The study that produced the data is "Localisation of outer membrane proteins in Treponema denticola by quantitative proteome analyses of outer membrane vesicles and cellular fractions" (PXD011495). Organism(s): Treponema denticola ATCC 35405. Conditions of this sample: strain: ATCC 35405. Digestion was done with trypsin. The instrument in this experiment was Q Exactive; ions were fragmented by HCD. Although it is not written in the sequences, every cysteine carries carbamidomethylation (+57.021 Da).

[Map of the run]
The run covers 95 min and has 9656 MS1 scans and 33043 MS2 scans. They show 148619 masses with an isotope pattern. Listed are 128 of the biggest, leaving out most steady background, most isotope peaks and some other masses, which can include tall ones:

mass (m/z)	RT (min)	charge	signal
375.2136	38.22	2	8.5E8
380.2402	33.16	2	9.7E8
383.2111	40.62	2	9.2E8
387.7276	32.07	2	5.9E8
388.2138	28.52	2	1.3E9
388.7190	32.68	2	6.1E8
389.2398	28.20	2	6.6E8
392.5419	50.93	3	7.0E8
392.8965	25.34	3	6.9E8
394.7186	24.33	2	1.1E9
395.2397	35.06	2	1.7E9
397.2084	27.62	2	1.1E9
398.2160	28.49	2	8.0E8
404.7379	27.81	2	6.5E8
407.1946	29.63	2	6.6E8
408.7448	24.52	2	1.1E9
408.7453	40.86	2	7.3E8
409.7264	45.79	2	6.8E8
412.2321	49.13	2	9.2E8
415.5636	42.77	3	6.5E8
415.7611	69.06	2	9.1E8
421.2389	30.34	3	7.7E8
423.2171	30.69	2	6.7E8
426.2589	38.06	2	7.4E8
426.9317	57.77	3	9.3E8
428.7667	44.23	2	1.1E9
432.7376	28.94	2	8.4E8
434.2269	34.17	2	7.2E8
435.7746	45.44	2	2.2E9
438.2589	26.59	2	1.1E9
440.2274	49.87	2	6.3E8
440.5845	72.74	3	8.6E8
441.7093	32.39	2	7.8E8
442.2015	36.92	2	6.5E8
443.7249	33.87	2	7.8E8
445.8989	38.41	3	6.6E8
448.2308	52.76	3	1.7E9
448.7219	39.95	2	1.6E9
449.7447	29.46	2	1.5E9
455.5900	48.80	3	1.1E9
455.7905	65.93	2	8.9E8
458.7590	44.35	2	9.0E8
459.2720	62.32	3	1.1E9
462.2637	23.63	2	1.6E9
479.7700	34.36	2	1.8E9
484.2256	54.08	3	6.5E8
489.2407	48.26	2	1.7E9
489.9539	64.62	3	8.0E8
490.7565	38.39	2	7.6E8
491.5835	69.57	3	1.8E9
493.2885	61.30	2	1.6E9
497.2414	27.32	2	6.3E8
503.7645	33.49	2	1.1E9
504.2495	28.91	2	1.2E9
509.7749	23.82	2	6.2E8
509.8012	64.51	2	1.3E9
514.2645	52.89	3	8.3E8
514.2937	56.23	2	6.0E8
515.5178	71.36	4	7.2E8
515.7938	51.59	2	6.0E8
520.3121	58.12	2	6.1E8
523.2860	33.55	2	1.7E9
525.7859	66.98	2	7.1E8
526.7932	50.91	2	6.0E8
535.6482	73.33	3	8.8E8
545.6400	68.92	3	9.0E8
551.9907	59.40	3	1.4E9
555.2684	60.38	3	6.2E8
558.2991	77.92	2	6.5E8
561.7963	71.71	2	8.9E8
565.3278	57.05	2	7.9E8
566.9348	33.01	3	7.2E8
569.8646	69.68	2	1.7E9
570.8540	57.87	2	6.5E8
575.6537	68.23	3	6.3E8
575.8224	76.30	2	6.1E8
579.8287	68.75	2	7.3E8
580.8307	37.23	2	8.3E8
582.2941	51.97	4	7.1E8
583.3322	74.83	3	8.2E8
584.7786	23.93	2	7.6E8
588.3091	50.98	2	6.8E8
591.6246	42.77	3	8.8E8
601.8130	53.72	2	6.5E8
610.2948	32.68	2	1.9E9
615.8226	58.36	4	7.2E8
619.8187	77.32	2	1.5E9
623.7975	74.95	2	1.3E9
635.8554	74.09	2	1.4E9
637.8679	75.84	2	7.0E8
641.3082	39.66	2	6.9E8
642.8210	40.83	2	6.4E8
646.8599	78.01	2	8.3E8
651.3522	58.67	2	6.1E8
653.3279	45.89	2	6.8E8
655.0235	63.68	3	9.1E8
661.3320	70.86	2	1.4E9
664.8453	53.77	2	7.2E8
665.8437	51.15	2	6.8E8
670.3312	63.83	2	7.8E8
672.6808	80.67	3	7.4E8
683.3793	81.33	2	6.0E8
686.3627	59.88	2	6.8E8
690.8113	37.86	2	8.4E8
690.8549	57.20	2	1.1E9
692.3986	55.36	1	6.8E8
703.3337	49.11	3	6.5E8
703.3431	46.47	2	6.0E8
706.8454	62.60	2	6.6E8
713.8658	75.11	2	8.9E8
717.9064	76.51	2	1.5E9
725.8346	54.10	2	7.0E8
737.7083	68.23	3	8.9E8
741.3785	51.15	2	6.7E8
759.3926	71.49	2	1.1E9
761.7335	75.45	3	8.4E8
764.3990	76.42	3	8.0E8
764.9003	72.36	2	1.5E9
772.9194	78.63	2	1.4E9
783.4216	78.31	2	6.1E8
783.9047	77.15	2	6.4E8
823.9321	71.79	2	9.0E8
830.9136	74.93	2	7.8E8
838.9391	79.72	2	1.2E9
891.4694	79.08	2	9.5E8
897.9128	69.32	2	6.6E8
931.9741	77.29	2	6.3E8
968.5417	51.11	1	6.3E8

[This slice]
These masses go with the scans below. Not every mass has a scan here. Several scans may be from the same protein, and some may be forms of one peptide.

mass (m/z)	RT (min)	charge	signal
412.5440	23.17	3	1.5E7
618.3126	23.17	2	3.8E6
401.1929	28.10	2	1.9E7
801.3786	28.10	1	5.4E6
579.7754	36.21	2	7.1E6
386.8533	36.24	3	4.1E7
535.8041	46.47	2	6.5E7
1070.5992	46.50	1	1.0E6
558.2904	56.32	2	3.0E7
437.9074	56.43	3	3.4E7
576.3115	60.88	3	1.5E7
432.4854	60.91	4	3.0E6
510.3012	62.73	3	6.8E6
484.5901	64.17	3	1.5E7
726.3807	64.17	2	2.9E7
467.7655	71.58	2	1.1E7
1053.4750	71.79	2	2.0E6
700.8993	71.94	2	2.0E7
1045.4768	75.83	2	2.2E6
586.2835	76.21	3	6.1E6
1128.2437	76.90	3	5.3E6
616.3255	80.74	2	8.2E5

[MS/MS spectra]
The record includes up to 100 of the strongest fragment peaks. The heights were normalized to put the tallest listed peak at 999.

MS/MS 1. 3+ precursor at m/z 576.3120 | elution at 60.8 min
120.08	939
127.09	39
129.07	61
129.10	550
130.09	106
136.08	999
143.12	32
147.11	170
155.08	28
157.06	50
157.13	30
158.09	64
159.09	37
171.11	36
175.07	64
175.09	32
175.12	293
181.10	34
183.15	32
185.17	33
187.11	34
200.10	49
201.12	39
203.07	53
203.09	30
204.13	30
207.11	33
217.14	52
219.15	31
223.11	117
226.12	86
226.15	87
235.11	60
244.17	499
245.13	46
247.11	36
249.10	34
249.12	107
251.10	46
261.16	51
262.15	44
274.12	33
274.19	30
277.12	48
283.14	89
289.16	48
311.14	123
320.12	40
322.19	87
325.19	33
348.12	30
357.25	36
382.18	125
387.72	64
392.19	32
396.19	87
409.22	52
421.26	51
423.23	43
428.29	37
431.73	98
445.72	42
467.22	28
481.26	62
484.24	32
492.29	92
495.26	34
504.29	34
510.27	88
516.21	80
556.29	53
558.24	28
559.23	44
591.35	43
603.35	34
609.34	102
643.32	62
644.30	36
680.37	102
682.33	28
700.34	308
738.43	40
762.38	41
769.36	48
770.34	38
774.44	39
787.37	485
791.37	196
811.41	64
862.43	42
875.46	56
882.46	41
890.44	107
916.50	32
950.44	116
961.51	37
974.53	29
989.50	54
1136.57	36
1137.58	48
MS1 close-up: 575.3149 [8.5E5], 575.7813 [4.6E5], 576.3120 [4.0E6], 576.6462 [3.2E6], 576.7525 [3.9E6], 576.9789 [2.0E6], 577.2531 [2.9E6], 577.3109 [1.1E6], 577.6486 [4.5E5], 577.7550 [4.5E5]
Peak annotations:
120.08: Imm-F
129.10: y1-H2O
130.09: y1-NH3
136.08: Imm-Y
147.11: y1
226.15: y2-H2O
244.17: y2
357.25: y3
382.18: internal FYA
396.19: b6++
428.29: y4
445.72: b7++
495.26: b8++
516.21: internal ERDD
591.35: y5
738.43: y6
791.37: b6
890.44: b7
961.51: a8
989.50: b8
1136.57: b9
1137.58: b9 M+1
Ranking:
- FKERDDVVFYALPK - 0.99

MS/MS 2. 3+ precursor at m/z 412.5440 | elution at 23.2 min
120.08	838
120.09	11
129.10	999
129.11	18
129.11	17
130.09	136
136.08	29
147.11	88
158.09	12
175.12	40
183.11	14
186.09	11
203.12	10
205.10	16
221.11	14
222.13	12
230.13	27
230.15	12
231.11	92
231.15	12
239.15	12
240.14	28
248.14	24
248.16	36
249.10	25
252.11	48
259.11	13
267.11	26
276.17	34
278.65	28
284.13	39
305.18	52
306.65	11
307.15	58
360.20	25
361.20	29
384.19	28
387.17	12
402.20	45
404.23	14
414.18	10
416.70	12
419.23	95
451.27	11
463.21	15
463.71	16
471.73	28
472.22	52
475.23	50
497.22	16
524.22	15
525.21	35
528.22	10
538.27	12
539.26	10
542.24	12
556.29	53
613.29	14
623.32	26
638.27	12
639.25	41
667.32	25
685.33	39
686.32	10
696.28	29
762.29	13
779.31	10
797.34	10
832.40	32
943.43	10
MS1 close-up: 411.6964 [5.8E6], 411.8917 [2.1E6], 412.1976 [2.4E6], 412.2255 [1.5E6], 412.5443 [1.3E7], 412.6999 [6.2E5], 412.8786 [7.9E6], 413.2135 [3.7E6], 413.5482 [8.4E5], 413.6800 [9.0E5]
Peak annotations:
120.08: Imm-F
129.10: y1-H2O
130.09: y1-NH3
147.11: y1
230.15: y2-H2O
248.16: y2
249.10: internal EH-H2O
252.11: internal HN
267.11: internal EH
276.17: b2
278.65: y5++
305.18: y3
402.20: y4-NH3
404.23: b3
414.18: internal FEH
416.70: y7++
419.23: y4
471.73: y8-H2O++
472.22: y8-NH3++
528.22: internal FEHN
538.27: y5-H2O
539.26: y5-NH3
556.29: y5
667.32: y6-H2O
685.33: y6
832.40: y7
943.43: y8-NH3
Ranking:
- FKQFEHNGTK - 0.99

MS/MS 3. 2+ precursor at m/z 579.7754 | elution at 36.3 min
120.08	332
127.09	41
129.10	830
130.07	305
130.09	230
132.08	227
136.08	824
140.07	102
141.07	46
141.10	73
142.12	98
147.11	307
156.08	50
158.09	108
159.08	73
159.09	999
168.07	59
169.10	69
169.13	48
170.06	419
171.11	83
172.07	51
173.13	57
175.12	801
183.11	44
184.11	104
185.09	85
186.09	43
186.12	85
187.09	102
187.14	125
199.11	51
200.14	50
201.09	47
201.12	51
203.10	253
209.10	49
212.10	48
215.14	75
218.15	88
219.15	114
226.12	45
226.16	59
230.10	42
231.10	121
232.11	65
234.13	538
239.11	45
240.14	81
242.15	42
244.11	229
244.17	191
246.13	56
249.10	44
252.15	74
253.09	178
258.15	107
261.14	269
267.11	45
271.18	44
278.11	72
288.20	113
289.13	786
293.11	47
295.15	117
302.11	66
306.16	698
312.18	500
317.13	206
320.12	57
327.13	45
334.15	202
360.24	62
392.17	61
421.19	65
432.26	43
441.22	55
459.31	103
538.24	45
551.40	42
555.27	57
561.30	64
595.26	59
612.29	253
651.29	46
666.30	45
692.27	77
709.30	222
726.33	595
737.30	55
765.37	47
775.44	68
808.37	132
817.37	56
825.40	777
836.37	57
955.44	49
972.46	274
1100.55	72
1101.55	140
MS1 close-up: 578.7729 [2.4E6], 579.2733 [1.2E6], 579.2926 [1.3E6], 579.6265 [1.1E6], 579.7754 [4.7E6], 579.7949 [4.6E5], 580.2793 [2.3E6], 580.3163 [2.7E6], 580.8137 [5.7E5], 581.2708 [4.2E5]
Peak annotations:
120.08: Imm-F
158.09: y1-NH3
159.09: Imm-W
175.12: y1
295.15: y2-NH3
306.16: a2
312.18: y2
334.15: b2
441.22: y3
538.24: y4-NH3
555.27: y4
595.26: y5-NH3
612.29: y5
709.30: y6-NH3
726.33: y6
808.37: y7-NH3
825.40: y7
955.44: y8-NH3
972.46: y8
Ranking:
- WFVNGNEHR - 0.99

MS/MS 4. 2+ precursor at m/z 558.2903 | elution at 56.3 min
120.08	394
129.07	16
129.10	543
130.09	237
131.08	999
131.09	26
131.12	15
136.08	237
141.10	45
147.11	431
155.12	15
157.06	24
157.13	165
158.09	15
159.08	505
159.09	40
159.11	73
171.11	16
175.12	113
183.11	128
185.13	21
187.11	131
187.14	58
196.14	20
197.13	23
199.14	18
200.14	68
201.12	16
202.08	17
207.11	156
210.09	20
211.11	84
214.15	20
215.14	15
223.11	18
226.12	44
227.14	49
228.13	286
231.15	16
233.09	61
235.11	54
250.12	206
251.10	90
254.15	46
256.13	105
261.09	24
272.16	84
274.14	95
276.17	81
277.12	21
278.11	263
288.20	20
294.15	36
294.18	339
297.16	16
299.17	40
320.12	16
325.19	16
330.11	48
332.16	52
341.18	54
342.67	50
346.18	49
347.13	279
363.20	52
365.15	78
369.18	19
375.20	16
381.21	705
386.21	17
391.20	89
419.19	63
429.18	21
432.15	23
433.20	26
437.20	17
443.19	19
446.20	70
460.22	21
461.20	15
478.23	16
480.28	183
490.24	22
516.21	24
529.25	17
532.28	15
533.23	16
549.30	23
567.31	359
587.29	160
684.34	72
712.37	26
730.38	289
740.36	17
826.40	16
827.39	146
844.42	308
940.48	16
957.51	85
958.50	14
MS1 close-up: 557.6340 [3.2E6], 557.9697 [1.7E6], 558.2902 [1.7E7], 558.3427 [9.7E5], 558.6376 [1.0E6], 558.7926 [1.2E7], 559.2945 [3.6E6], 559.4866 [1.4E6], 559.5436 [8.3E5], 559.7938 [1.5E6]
Peak annotations:
120.08: Imm-F
129.10: y1-H2O
130.09: y1-NH3
131.08: a2
131.09: y1-NH3 M+1
136.08: Imm-Y
147.11: y1
157.13: internal AL-CO
159.08: b2
159.11: internal SV-CO
185.13: internal AL
187.11: internal SV
200.14: internal LN-CO
207.11: internal SF-CO
223.11: internal YS-CO
228.13: internal LN
233.09: internal YS-H2O
235.11: internal SF
250.12: internal NY-CO
251.10: internal YS
254.15: b3-H2O
256.13: internal SVS-H2O
272.16: b3
274.14: internal SVS
276.17: y2-H2O
278.11: internal NY
294.18: y2
299.17: internal ALN
347.13: internal NYS-H2O
363.20: y3-H2O
365.15: internal NYS
369.18: b4-NH3
381.21: y3
386.21: b4
391.20: internal LNY
437.20: internal YSVS
478.23: internal LNYS
480.28: y4
567.31: y5
712.37: y6-H2O
730.38: y6
826.40: y7-H2O
827.39: y7-NH3
844.42: y7
940.48: y8-NH3
957.51: y8
Ranking:
- SALNYSVSFK - 0.99

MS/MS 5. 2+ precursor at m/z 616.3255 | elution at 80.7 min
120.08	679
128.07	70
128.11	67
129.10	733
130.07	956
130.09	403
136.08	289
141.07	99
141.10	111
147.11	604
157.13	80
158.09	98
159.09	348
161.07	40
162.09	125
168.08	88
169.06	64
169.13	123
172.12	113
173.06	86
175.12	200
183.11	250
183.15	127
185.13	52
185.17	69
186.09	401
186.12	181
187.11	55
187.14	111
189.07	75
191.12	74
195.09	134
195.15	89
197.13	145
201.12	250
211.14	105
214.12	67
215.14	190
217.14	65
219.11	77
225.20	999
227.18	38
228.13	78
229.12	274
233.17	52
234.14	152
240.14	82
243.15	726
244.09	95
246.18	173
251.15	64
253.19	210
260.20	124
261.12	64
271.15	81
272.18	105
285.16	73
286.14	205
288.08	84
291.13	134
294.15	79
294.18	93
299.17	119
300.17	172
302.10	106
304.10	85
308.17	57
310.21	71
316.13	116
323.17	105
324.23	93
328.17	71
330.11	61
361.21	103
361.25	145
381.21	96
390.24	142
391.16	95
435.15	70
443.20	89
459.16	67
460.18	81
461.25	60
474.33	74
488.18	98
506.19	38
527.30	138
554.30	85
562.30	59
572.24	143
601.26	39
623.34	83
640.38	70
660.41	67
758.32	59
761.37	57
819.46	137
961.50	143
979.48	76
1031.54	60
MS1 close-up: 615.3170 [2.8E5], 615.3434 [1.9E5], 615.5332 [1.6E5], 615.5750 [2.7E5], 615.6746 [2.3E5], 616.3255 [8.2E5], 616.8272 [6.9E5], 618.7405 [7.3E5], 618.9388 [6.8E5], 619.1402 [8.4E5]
Peak annotations:
129.10: y1-H2O
130.09: y1-NH3
147.11: y1
159.09: Imm-W
243.15: a2
260.20: y2
271.15: b2
300.17: a3
302.10: internal GDE
304.10: internal MGD
328.17: b3
361.25: y3
443.20: b4
474.33: y4
488.18: internal GDEW
572.24: b5
660.41: y5
758.32: b6
961.50: y8
Ranking:
- (+26)-LMGDEWLTIK - 0.90

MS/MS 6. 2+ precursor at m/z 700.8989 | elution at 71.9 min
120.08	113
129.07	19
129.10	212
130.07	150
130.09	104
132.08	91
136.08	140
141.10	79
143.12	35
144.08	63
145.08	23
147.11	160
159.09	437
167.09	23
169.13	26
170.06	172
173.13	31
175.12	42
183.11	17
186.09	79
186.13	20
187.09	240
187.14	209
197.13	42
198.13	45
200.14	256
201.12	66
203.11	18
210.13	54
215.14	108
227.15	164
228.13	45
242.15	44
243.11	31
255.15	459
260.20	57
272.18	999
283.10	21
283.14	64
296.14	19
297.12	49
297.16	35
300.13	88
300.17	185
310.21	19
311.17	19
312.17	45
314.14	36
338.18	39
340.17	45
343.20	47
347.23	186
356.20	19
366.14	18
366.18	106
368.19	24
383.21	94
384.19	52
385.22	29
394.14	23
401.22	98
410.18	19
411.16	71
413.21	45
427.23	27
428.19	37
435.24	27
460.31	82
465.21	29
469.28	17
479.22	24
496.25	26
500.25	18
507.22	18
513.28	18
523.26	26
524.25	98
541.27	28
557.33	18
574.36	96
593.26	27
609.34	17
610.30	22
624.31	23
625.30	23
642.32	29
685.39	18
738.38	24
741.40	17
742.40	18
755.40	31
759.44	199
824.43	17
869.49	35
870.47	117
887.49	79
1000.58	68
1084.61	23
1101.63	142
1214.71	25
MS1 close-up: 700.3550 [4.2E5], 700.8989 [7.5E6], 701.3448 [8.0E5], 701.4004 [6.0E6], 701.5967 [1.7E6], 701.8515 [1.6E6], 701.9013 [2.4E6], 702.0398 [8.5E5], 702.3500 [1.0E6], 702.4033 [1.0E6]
Peak annotations:
129.10: y1-H2O
130.09: y1-NH3
147.11: y1
159.09: Imm-W
173.13: internal IS-CO
183.11: internal IS-H2O
186.09: internal QG
187.14: internal IT-CO
197.13: internal IT-H2O
201.12: internal IS
215.14: internal IT
228.13: internal NI
242.15: internal LQ
243.11: internal QN
260.20: y2
272.18: a2
300.13: internal GQN
300.17: b2
314.14: internal QGQ
343.20: y6-NH3++
347.23: y3
356.20: internal QNI
383.21: b3-H2O
401.22: b3
413.21: internal GQNI
427.23: internal LQGQ
428.19: internal QGQN
435.24: y8-H2O++
460.31: y4
557.33: y5-NH3
574.36: y5
685.39: y6-NH3
742.40: y7-NH3
759.44: y7
869.49: y8-H2O
870.47: y8-NH3
887.49: y8
1000.58: y9
1084.61: y10-NH3
1101.63: y10
1214.71: y11
Ranking:
- WITLQGQNISLK - 0.99

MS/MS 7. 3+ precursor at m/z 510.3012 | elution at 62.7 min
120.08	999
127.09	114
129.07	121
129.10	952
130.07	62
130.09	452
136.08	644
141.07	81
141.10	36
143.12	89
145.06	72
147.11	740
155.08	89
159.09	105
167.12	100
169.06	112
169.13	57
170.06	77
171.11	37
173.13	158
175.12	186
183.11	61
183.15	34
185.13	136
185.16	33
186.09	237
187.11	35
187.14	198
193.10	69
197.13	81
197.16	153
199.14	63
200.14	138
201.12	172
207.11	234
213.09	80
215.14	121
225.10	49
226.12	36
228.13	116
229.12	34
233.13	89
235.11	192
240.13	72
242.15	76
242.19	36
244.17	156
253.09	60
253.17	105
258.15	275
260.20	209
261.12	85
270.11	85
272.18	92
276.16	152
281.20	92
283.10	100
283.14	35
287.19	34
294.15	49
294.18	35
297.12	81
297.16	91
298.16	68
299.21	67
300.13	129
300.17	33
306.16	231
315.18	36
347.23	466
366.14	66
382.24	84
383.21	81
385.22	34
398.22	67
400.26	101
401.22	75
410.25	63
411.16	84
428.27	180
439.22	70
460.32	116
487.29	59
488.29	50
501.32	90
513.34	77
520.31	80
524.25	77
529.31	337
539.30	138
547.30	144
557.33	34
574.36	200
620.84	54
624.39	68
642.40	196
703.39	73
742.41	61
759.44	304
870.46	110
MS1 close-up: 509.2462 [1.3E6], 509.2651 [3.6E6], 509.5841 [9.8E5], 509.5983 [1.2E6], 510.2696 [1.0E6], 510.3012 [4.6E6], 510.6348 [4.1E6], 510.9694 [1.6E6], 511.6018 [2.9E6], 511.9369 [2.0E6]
Against scan 6, this peptide measures about 128.10 Da heavier. Recurring here: that scan's y1, y2, y3, y4, y5 and y7. Shifted by that mass: scan 6's b2 to 428.27 (b3 here), b3 to 529.31 (b4 here).
Peak annotations:
129.10: y1-H2O
130.09: y1-NH3
147.11: y1
159.09: Imm-W
242.19: y2-H2O
260.20: y2
287.19: a2
298.16: b2-NH3
300.13: internal GQN
347.23: y3
383.21: internal WIT-H2O
401.22: internal WIT
428.27: b3
460.32: y4
501.32: a4
529.31: b4
557.33: y5-NH3
574.36: y5
624.39: b5-H2O
642.40: b5
742.41: y7-NH3
759.44: y7
870.46: y8-NH3
Ranking:
- KWITLQGQNISLK - 0.99

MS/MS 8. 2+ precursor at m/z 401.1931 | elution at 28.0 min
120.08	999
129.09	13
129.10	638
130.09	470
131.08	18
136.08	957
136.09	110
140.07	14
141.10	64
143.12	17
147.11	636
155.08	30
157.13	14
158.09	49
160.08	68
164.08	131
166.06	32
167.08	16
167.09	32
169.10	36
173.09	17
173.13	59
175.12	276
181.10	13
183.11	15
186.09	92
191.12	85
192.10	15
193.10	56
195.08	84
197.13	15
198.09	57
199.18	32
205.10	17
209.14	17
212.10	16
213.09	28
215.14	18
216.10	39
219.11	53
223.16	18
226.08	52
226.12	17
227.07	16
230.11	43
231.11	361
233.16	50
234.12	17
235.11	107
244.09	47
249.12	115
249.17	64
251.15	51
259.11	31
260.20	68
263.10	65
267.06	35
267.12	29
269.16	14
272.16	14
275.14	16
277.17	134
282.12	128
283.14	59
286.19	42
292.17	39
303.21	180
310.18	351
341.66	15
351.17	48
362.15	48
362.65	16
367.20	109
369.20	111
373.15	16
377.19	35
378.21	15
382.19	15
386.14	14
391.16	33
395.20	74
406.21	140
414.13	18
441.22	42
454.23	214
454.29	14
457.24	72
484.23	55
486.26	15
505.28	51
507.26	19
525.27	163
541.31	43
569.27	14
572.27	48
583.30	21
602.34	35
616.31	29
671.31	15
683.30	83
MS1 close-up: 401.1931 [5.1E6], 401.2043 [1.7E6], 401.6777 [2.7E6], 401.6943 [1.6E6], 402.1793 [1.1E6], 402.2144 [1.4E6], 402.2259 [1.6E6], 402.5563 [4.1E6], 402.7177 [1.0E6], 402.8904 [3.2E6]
Peak annotations:
120.08: Imm-F
129.10: y1-H2O
130.09: y1-NH3
136.08: Imm-Y
147.11: y1
191.12: internal FA-CO
198.09: internal ASG-H2O
216.10: internal ASG
219.11: internal FA
249.12: a2
259.11: b2-H2O
292.17: y2-H2O
310.18: y2
367.20: y3
454.23: y4
507.26: y5-H2O
525.27: y5
Ranking:
- EFASGYK - 0.98

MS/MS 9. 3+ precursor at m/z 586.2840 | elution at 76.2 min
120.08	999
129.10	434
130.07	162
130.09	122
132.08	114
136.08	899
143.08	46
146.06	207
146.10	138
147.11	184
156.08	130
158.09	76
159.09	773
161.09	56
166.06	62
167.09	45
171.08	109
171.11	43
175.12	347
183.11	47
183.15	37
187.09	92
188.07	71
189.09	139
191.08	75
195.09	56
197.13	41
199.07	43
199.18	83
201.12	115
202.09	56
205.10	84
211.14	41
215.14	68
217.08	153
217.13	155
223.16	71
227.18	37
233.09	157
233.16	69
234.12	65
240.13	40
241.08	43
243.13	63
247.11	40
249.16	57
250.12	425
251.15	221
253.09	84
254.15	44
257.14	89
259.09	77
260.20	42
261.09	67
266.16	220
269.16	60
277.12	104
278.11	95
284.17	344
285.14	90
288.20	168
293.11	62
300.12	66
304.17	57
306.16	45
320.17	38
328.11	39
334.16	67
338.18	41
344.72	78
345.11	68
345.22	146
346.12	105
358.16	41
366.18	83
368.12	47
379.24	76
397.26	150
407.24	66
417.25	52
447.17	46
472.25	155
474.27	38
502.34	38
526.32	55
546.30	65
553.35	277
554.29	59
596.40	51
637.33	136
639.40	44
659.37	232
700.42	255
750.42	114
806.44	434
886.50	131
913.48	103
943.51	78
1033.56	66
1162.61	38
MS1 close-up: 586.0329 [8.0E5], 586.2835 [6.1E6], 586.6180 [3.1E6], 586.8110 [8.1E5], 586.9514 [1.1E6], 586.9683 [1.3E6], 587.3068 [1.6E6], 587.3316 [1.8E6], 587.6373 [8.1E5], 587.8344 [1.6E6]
Peak annotations:
120.08: Imm-F
129.10: y1-H2O
130.09: y1-NH3
136.08: Imm-Y
147.11: y1
159.09: Imm-W
250.12: a2
261.09: b2-NH3
266.16: y2-H2O
278.11: b2
284.17: y2
304.17: internal FGV
328.11: internal SEE-H2O
346.12: internal SEE
379.24: y3-H2O
397.26: y3
407.24: internal GVLH
417.25: internal FGVL
447.17: internal TSEE
553.35: y5
700.42: y6
886.50: y7
1033.56: y8
1162.61: y9
Ranking:
- NYTSEEFWFGVLHK - 0.99

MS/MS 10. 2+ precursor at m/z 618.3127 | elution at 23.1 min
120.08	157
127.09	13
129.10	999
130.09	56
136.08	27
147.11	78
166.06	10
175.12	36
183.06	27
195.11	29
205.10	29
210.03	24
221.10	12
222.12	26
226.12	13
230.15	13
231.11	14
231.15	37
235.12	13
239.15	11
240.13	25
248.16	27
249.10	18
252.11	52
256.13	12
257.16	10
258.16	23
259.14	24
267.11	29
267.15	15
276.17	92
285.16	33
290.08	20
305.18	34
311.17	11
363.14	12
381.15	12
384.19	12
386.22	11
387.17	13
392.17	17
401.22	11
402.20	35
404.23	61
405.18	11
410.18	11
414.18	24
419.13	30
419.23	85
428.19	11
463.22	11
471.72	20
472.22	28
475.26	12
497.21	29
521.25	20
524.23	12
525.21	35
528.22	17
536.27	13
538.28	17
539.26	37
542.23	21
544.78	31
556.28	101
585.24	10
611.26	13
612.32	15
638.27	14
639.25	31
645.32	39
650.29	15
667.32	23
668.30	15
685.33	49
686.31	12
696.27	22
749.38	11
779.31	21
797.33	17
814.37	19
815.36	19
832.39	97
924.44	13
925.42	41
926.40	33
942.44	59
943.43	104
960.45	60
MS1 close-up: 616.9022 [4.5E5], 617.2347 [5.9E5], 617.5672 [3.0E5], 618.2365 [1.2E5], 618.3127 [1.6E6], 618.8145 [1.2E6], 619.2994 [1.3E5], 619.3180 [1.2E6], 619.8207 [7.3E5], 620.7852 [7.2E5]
Same neutral mass as scan 2, in a different charge state and at about the same time. The peaks in common include that scan's b3, y1, y2, y3, y4, y5, y6 and y7.
Peak annotations:
120.08: Imm-F
129.10: y1-H2O
130.09: y1-NH3
147.11: y1
230.15: y2-H2O
248.16: y2
258.16: b2-H2O
259.14: b2-NH3
276.17: b2
305.18: y3
363.14: internal EHN-H2O
381.15: internal EHN
386.22: b3-H2O
387.17: internal QFE-H2O
401.22: y4-H2O
402.20: y4-NH3
404.23: b3
405.18: internal QFE
410.18: internal HNGT
414.18: internal FEH
419.23: y4
471.72: y8-H2O++
472.22: y8-NH3++
528.22: internal FEHN
536.27: y9-NH3++
538.28: y5-H2O
539.26: y5-NH3
542.23: internal QFEH
544.78: y9++
556.28: y5
667.32: y6-H2O
668.30: y6-NH3
685.33: y6
815.36: y7-NH3
832.39: y7
942.44: y8-H2O
943.43: y8-NH3
960.45: y8
Ranking:
- FKQFEHNGTK - 0.99

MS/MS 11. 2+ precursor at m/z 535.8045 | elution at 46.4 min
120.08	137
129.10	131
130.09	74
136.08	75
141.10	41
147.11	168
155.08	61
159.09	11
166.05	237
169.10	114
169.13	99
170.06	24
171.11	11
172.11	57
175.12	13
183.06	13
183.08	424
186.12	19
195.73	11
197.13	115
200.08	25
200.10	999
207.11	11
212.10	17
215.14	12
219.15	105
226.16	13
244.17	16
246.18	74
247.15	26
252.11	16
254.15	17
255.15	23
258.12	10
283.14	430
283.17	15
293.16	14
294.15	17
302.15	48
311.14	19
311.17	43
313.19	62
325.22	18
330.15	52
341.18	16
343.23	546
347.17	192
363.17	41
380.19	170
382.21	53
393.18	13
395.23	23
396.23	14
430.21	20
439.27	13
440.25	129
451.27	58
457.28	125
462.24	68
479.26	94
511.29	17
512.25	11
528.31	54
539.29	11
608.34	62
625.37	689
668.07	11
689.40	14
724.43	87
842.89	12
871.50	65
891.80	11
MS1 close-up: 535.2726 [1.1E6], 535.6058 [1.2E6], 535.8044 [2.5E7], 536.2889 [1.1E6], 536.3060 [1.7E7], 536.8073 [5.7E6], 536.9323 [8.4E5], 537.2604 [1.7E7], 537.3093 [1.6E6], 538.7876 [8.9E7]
Peak annotations:
120.08: Imm-F
129.10: y1-H2O
130.09: y1-NH3
141.10: internal PA-CO
147.11: y1
169.10: internal PA
169.13: internal VP-CO
172.11: a2
183.08: b2-NH3
197.13: internal VP
200.10: b2
212.10: internal NP
219.15: internal FV-CO
246.18: y2
247.15: internal FV
283.14: internal PAN
311.17: internal NPV
313.19: y6++
325.22: y3-H2O
330.15: b3-NH3
343.23: y3
347.17: b3
380.19: internal PANP
382.21: internal VPAN
439.27: y4-H2O
440.25: y4-NH3
457.28: y4
479.26: internal PANPV
511.29: y5-NH3
528.31: y5
608.34: y6-NH3
625.37: y6
724.43: y7
871.50: y8
Ranking:
- AQFVPANPVK - 0.99

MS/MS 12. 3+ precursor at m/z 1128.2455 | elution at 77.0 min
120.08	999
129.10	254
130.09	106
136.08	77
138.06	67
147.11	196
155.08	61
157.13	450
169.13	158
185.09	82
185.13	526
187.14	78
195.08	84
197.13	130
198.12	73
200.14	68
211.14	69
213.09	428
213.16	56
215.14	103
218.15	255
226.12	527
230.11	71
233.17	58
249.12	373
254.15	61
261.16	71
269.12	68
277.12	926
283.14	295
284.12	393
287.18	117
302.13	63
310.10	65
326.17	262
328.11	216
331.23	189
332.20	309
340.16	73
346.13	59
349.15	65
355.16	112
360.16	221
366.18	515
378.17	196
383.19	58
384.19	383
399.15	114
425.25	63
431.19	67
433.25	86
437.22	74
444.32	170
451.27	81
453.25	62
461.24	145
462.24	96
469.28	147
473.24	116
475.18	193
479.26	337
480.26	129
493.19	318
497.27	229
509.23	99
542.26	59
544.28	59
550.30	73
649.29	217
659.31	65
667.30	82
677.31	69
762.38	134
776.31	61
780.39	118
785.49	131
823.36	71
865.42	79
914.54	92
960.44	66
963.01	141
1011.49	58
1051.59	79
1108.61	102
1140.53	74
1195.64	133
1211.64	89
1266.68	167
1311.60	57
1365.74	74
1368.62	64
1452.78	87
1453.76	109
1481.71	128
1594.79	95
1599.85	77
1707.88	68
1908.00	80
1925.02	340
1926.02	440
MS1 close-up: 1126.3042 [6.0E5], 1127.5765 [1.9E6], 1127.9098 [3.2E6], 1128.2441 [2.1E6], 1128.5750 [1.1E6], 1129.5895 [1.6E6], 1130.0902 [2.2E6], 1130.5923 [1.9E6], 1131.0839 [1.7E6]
Peak annotations:
120.08: Imm-F
129.10: y1-H2O
130.09: y1-NH3
147.11: y1
157.13: a2
185.13: b2
200.14: y2-H2O
218.15: y2
283.14: internal PQG
284.12: internal PDA
326.17: internal PVE
328.11: internal DPD
331.23: y3
332.20: b3
346.13: internal ETD
360.16: internal FET-H2O
378.17: internal FET
384.19: internal PQGT
399.15: internal DPDA
433.25: a4
444.32: y4
461.24: b4
473.24: internal PVEF
493.19: internal FETD
497.27: internal PQGTI
509.23: internal PDAPQ
544.28: b5-H2O
659.31: b6-H2O
677.31: b6
785.49: y8
914.54: y9
960.44: b9
963.01: y19++
1051.59: y10
1108.61: y11
1195.64: y12
1266.68: y13
1452.78: y15
1599.85: y16
1908.00: y19-NH3
1925.02: y19
1926.02: y19 M+1
Ranking:
- AIFETDPDAPQGTIPVEFSVASGHEGNGIIIAK as its M+2 isotope - 0.95

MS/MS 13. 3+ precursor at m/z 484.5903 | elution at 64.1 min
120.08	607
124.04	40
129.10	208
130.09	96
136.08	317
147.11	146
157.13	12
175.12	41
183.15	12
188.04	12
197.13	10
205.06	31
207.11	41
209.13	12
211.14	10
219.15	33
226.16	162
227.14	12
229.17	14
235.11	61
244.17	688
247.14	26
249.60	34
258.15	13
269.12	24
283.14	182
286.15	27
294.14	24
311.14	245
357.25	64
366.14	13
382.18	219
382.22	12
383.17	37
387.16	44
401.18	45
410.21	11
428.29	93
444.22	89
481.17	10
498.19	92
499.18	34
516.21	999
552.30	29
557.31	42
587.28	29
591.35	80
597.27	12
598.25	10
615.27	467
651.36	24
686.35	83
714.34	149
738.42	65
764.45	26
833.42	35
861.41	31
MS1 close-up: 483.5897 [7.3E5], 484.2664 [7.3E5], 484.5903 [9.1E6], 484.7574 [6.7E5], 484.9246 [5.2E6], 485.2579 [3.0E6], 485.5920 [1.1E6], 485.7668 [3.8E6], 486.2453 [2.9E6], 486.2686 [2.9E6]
Against scan 1, the neutral mass is about 275.17 Da lighter. Recurring here: that scan's y1, y2, y3, y4, y5 and y6. Shifted by that mass: that scan's b6 to 516.21 (b4 here), b7 to 615.27 (b5 here), b8 to 714.34 (b6 here), b9 to 861.41 (b7 here).
Peak annotations:
120.08: Imm-F
129.10: y1-H2O
130.09: y1-NH3
136.08: Imm-Y
147.11: y1
183.15: internal LP-CO
207.11: internal YA-CO
211.14: internal LP
219.15: internal VF-CO
226.16: y2-H2O
227.14: y2-NH3
235.11: internal YA
244.17: y2
247.14: internal VF
249.60: b4-H2O++
269.12: b2-NH3
283.14: internal FY-CO
286.15: b2
311.14: internal FY
357.25: y3
382.18: internal FYA
387.16: internal RDD
401.18: b3
410.21: internal VFY
428.29: y4
498.19: b4-H2O
499.18: b4-NH3
516.21: b4
587.28: a5
591.35: y5
597.27: b5-H2O
598.25: b5-NH3
615.27: b5
686.35: a6
714.34: b6
738.42: y6
833.42: a7
861.41: b7
Ranking:
- ERDDVVFYALPK - 0.99

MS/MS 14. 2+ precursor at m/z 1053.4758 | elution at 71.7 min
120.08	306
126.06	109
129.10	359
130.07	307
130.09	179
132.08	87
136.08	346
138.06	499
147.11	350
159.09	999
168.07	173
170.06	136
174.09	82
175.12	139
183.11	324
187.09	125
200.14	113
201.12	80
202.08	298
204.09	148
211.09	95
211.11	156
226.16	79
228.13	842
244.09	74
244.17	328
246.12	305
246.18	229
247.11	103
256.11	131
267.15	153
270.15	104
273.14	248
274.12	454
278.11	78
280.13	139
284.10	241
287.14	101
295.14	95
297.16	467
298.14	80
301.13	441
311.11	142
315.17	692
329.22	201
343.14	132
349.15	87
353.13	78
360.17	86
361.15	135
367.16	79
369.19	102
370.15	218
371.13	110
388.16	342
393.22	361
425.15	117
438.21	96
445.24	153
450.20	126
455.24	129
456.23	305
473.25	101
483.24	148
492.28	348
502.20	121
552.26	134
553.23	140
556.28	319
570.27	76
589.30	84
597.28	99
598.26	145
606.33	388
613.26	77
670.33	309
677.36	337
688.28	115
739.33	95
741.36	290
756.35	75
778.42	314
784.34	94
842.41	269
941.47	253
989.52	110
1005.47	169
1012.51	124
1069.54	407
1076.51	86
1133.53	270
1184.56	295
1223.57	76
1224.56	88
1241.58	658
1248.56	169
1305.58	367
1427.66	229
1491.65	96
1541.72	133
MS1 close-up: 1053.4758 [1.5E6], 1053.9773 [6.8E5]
Peak annotations:
129.10: y1-H2O
130.09: y1-NH3
136.08: Imm-Y
147.11: y1
159.09: Imm-W
200.14: a2
211.11: b2-NH3
228.13: b2
244.09: internal N(deam)GA
246.18: y2
287.14: internal TAN
297.16: b3-H2O
298.14: b3-NH3
315.17: b3
329.22: y3-CH4SO
349.15: internal ANY
370.15: internal NSW-H2O
388.16: internal NSW
393.22: y3
425.15: internal NYM(ox)
450.20: internal YTAN
483.24: b4-H2O
492.28: y4-CH4SO
502.20: internal NSWN
556.28: y4
597.28: b5-H2O
598.26: b5-NH3
606.33: y5-CH4SO
670.33: y5
677.36: y6-CH4SO
741.36: y6
778.42: y7-CH4SO
784.34: b6-NH3
842.41: y7
941.47: y8-CH4SO
1005.47: y8
1012.51: y9-CH4SO
1069.54: y10-CH4SO
1076.51: y9
1133.53: y10
1184.56: y11-CH4SO
1241.58: y12-CH4SO
1248.56: y11
1305.58: y12
1427.66: y13-CH4SO
1491.65: y13
Ranking:
- INSWNWGN(deam)GAYTANYM(ox)VK - 0.99

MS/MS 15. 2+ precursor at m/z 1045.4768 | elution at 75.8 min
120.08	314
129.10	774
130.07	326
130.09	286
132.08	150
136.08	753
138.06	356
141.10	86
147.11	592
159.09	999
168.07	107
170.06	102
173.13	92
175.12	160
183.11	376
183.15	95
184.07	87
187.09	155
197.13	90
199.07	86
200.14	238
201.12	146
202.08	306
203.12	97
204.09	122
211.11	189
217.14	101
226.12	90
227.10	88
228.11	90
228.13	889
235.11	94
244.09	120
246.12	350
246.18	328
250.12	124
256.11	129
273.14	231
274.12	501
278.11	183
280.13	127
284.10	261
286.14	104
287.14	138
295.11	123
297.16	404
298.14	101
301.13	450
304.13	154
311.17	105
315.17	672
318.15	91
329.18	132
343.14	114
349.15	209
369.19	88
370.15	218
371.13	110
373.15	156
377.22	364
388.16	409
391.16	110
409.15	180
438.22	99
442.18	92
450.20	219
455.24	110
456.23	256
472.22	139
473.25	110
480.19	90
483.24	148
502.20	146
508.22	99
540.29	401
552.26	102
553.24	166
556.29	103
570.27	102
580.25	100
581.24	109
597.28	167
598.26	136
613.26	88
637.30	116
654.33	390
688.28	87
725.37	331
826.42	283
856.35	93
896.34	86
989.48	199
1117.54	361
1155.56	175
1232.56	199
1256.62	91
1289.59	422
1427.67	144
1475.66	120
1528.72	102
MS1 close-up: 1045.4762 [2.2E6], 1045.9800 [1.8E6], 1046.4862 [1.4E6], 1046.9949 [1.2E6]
Relative to scan 14, this peptide measures about 16.00 Da lighter. The peaks in common include scan 14's b2, b3, y1 and y2. Moved by the same mass: scan 14's y3 to 377.22, y4 to 540.29, y5 to 654.33, y6 to 725.37, y7 to 826.42.
Peak annotations:
129.10: y1-H2O
130.09: y1-NH3
136.08: Imm-Y
147.11: y1
159.09: Imm-W
184.07: internal NS-H2O
200.14: a2
202.08: internal NS
211.11: b2-NH3
228.13: b2
235.11: internal AY
244.09: internal N(deam)GA
246.12: internal SW-CO
246.18: y2
250.12: internal NY-CO
256.11: internal SW-H2O
273.14: internal WN-CO
274.12: internal SW
278.11: internal NY
287.14: internal TAN
295.11: internal YM
297.16: b3-H2O
298.14: b3-NH3
301.13: internal WN
315.17: b3
349.15: internal ANY
370.15: internal NSW-H2O
377.22: y3
388.16: internal NSW
409.15: internal NYM
450.20: internal YTAN
480.19: internal ANYM
483.24: b4-H2O
540.29: y4
597.28: b5-H2O
598.26: b5-NH3
637.30: y5-NH3
654.33: y5
725.37: y6
826.42: y7
989.48: y8
1117.54: y10
1232.56: y11
1289.59: y12
1475.66: y13
Ranking:
- INSWNWGN(deam)GAYTANYMVK - 0.99

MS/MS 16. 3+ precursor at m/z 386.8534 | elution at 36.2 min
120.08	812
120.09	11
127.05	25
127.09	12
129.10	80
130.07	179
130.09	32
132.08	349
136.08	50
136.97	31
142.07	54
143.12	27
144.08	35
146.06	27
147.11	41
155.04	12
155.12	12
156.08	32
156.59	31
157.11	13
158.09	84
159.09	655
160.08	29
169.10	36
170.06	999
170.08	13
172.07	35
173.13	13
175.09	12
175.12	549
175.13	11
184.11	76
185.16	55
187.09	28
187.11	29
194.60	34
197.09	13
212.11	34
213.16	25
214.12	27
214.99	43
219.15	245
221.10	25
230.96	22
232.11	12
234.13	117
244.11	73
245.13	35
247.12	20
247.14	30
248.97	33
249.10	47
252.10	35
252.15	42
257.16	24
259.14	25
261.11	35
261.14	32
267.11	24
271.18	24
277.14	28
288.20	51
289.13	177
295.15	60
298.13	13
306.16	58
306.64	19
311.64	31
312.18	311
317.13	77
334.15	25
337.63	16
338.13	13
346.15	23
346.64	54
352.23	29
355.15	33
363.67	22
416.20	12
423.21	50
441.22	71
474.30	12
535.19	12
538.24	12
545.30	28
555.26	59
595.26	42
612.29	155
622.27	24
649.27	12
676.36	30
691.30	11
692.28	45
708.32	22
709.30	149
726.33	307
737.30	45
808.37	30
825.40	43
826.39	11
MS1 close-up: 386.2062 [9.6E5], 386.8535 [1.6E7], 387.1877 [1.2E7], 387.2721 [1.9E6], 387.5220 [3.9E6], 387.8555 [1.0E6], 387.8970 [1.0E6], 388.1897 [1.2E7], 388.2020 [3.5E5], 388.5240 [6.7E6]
The same neutral mass as scan 3, at another charge and at about the same time. Recurring here: that scan's b2, y1, y2, y3, y4, y5, y6 and y7.
Peak annotations:
120.08: Imm-F
156.59: y2++
157.11: y1-H2O
158.09: y1-NH3
159.09: Imm-W
172.07: internal NG
175.12: y1
212.11: y3-H2O++
214.12: internal VN
219.15: internal FV-CO
247.14: internal FV
249.10: internal EH-H2O
267.11: internal EH
295.15: y2-NH3
298.13: y5-NH3++
306.16: a2
306.64: y5++
312.18: y2
334.15: b2
355.15: y6-NH3++
363.67: y6++
423.21: y3-H2O
441.22: y3
538.24: y4-NH3
555.26: y4
595.26: y5-NH3
612.29: y5
708.32: y6-H2O
709.30: y6-NH3
726.33: y6
808.37: y7-NH3
825.40: y7
Ranking:
- WFVNGNEHR - 0.99

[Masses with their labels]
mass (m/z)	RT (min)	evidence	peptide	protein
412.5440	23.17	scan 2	FKQFEHNGTK	Lipoprotein (Q73RF0)
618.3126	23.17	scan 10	FKQFEHNGTK	Lipoprotein (Q73RF0)
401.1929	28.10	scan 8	EFASGYK	Lipoprotein (Q73RF0)
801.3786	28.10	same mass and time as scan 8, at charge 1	EFASGYK	Lipoprotein (Q73RF0)
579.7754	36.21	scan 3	WFVNGNEHR	Lipoprotein (Q73RF0)
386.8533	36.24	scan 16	WFVNGNEHR	Lipoprotein (Q73RF0)
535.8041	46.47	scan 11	AQFVPANPVK	Lipoprotein (Q73RF0)
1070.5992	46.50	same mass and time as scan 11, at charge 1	AQFVPANPVK	Lipoprotein (Q73RF0)
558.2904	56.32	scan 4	SALNYSVSFK	Lipoprotein (Q73RF0)
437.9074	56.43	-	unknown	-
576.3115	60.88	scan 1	FKERDDVVFYALPK	Lipoprotein (Q73RF0)
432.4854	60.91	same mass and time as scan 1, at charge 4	FKERDDVVFYALPK	Lipoprotein (Q73RF0)
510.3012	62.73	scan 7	KWITLQGQNISLK	Lipoprotein (Q73RF0)
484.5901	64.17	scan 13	ERDDVVFYALPK	Lipoprotein (Q73RF0)
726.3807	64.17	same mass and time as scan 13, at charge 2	ERDDVVFYALPK	Lipoprotein (Q73RF0)
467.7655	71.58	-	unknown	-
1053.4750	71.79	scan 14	INSWNWGN(deam)GAYTANYM(ox)VK	Lipoprotein (Q73RF0)
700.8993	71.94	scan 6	WITLQGQNISLK	Lipoprotein (Q73RF0)
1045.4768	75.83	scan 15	INSWNWGN(deam)GAYTANYMVK	Lipoprotein (Q73RF0)
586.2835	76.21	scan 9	NYTSEEFWFGVLHK	Lipoprotein (Q73RF0)
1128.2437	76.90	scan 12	AIFETDPDAPQGTIPVEFSVASGHEGNGIIIAK as its M+2 isotope	Lipoprotein (Q73RF0)
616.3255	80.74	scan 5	(+26)-LMGDEWLTIK	Lipoprotein (Q73RF0)

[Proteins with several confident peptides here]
- Scans 1, 2, 3, 4, 5, 6, 7, 8, 9, 10, 11, 12, 13, 14, 15 and 16: 13 peptides of Lipoprotein (TDE_0139, Q73RF0). These scans cover residues 483-510, 525-557, 562-582, 589-597, 621-630, 646-655, 719-728, 750-762 and 791-804 of its 820 residues.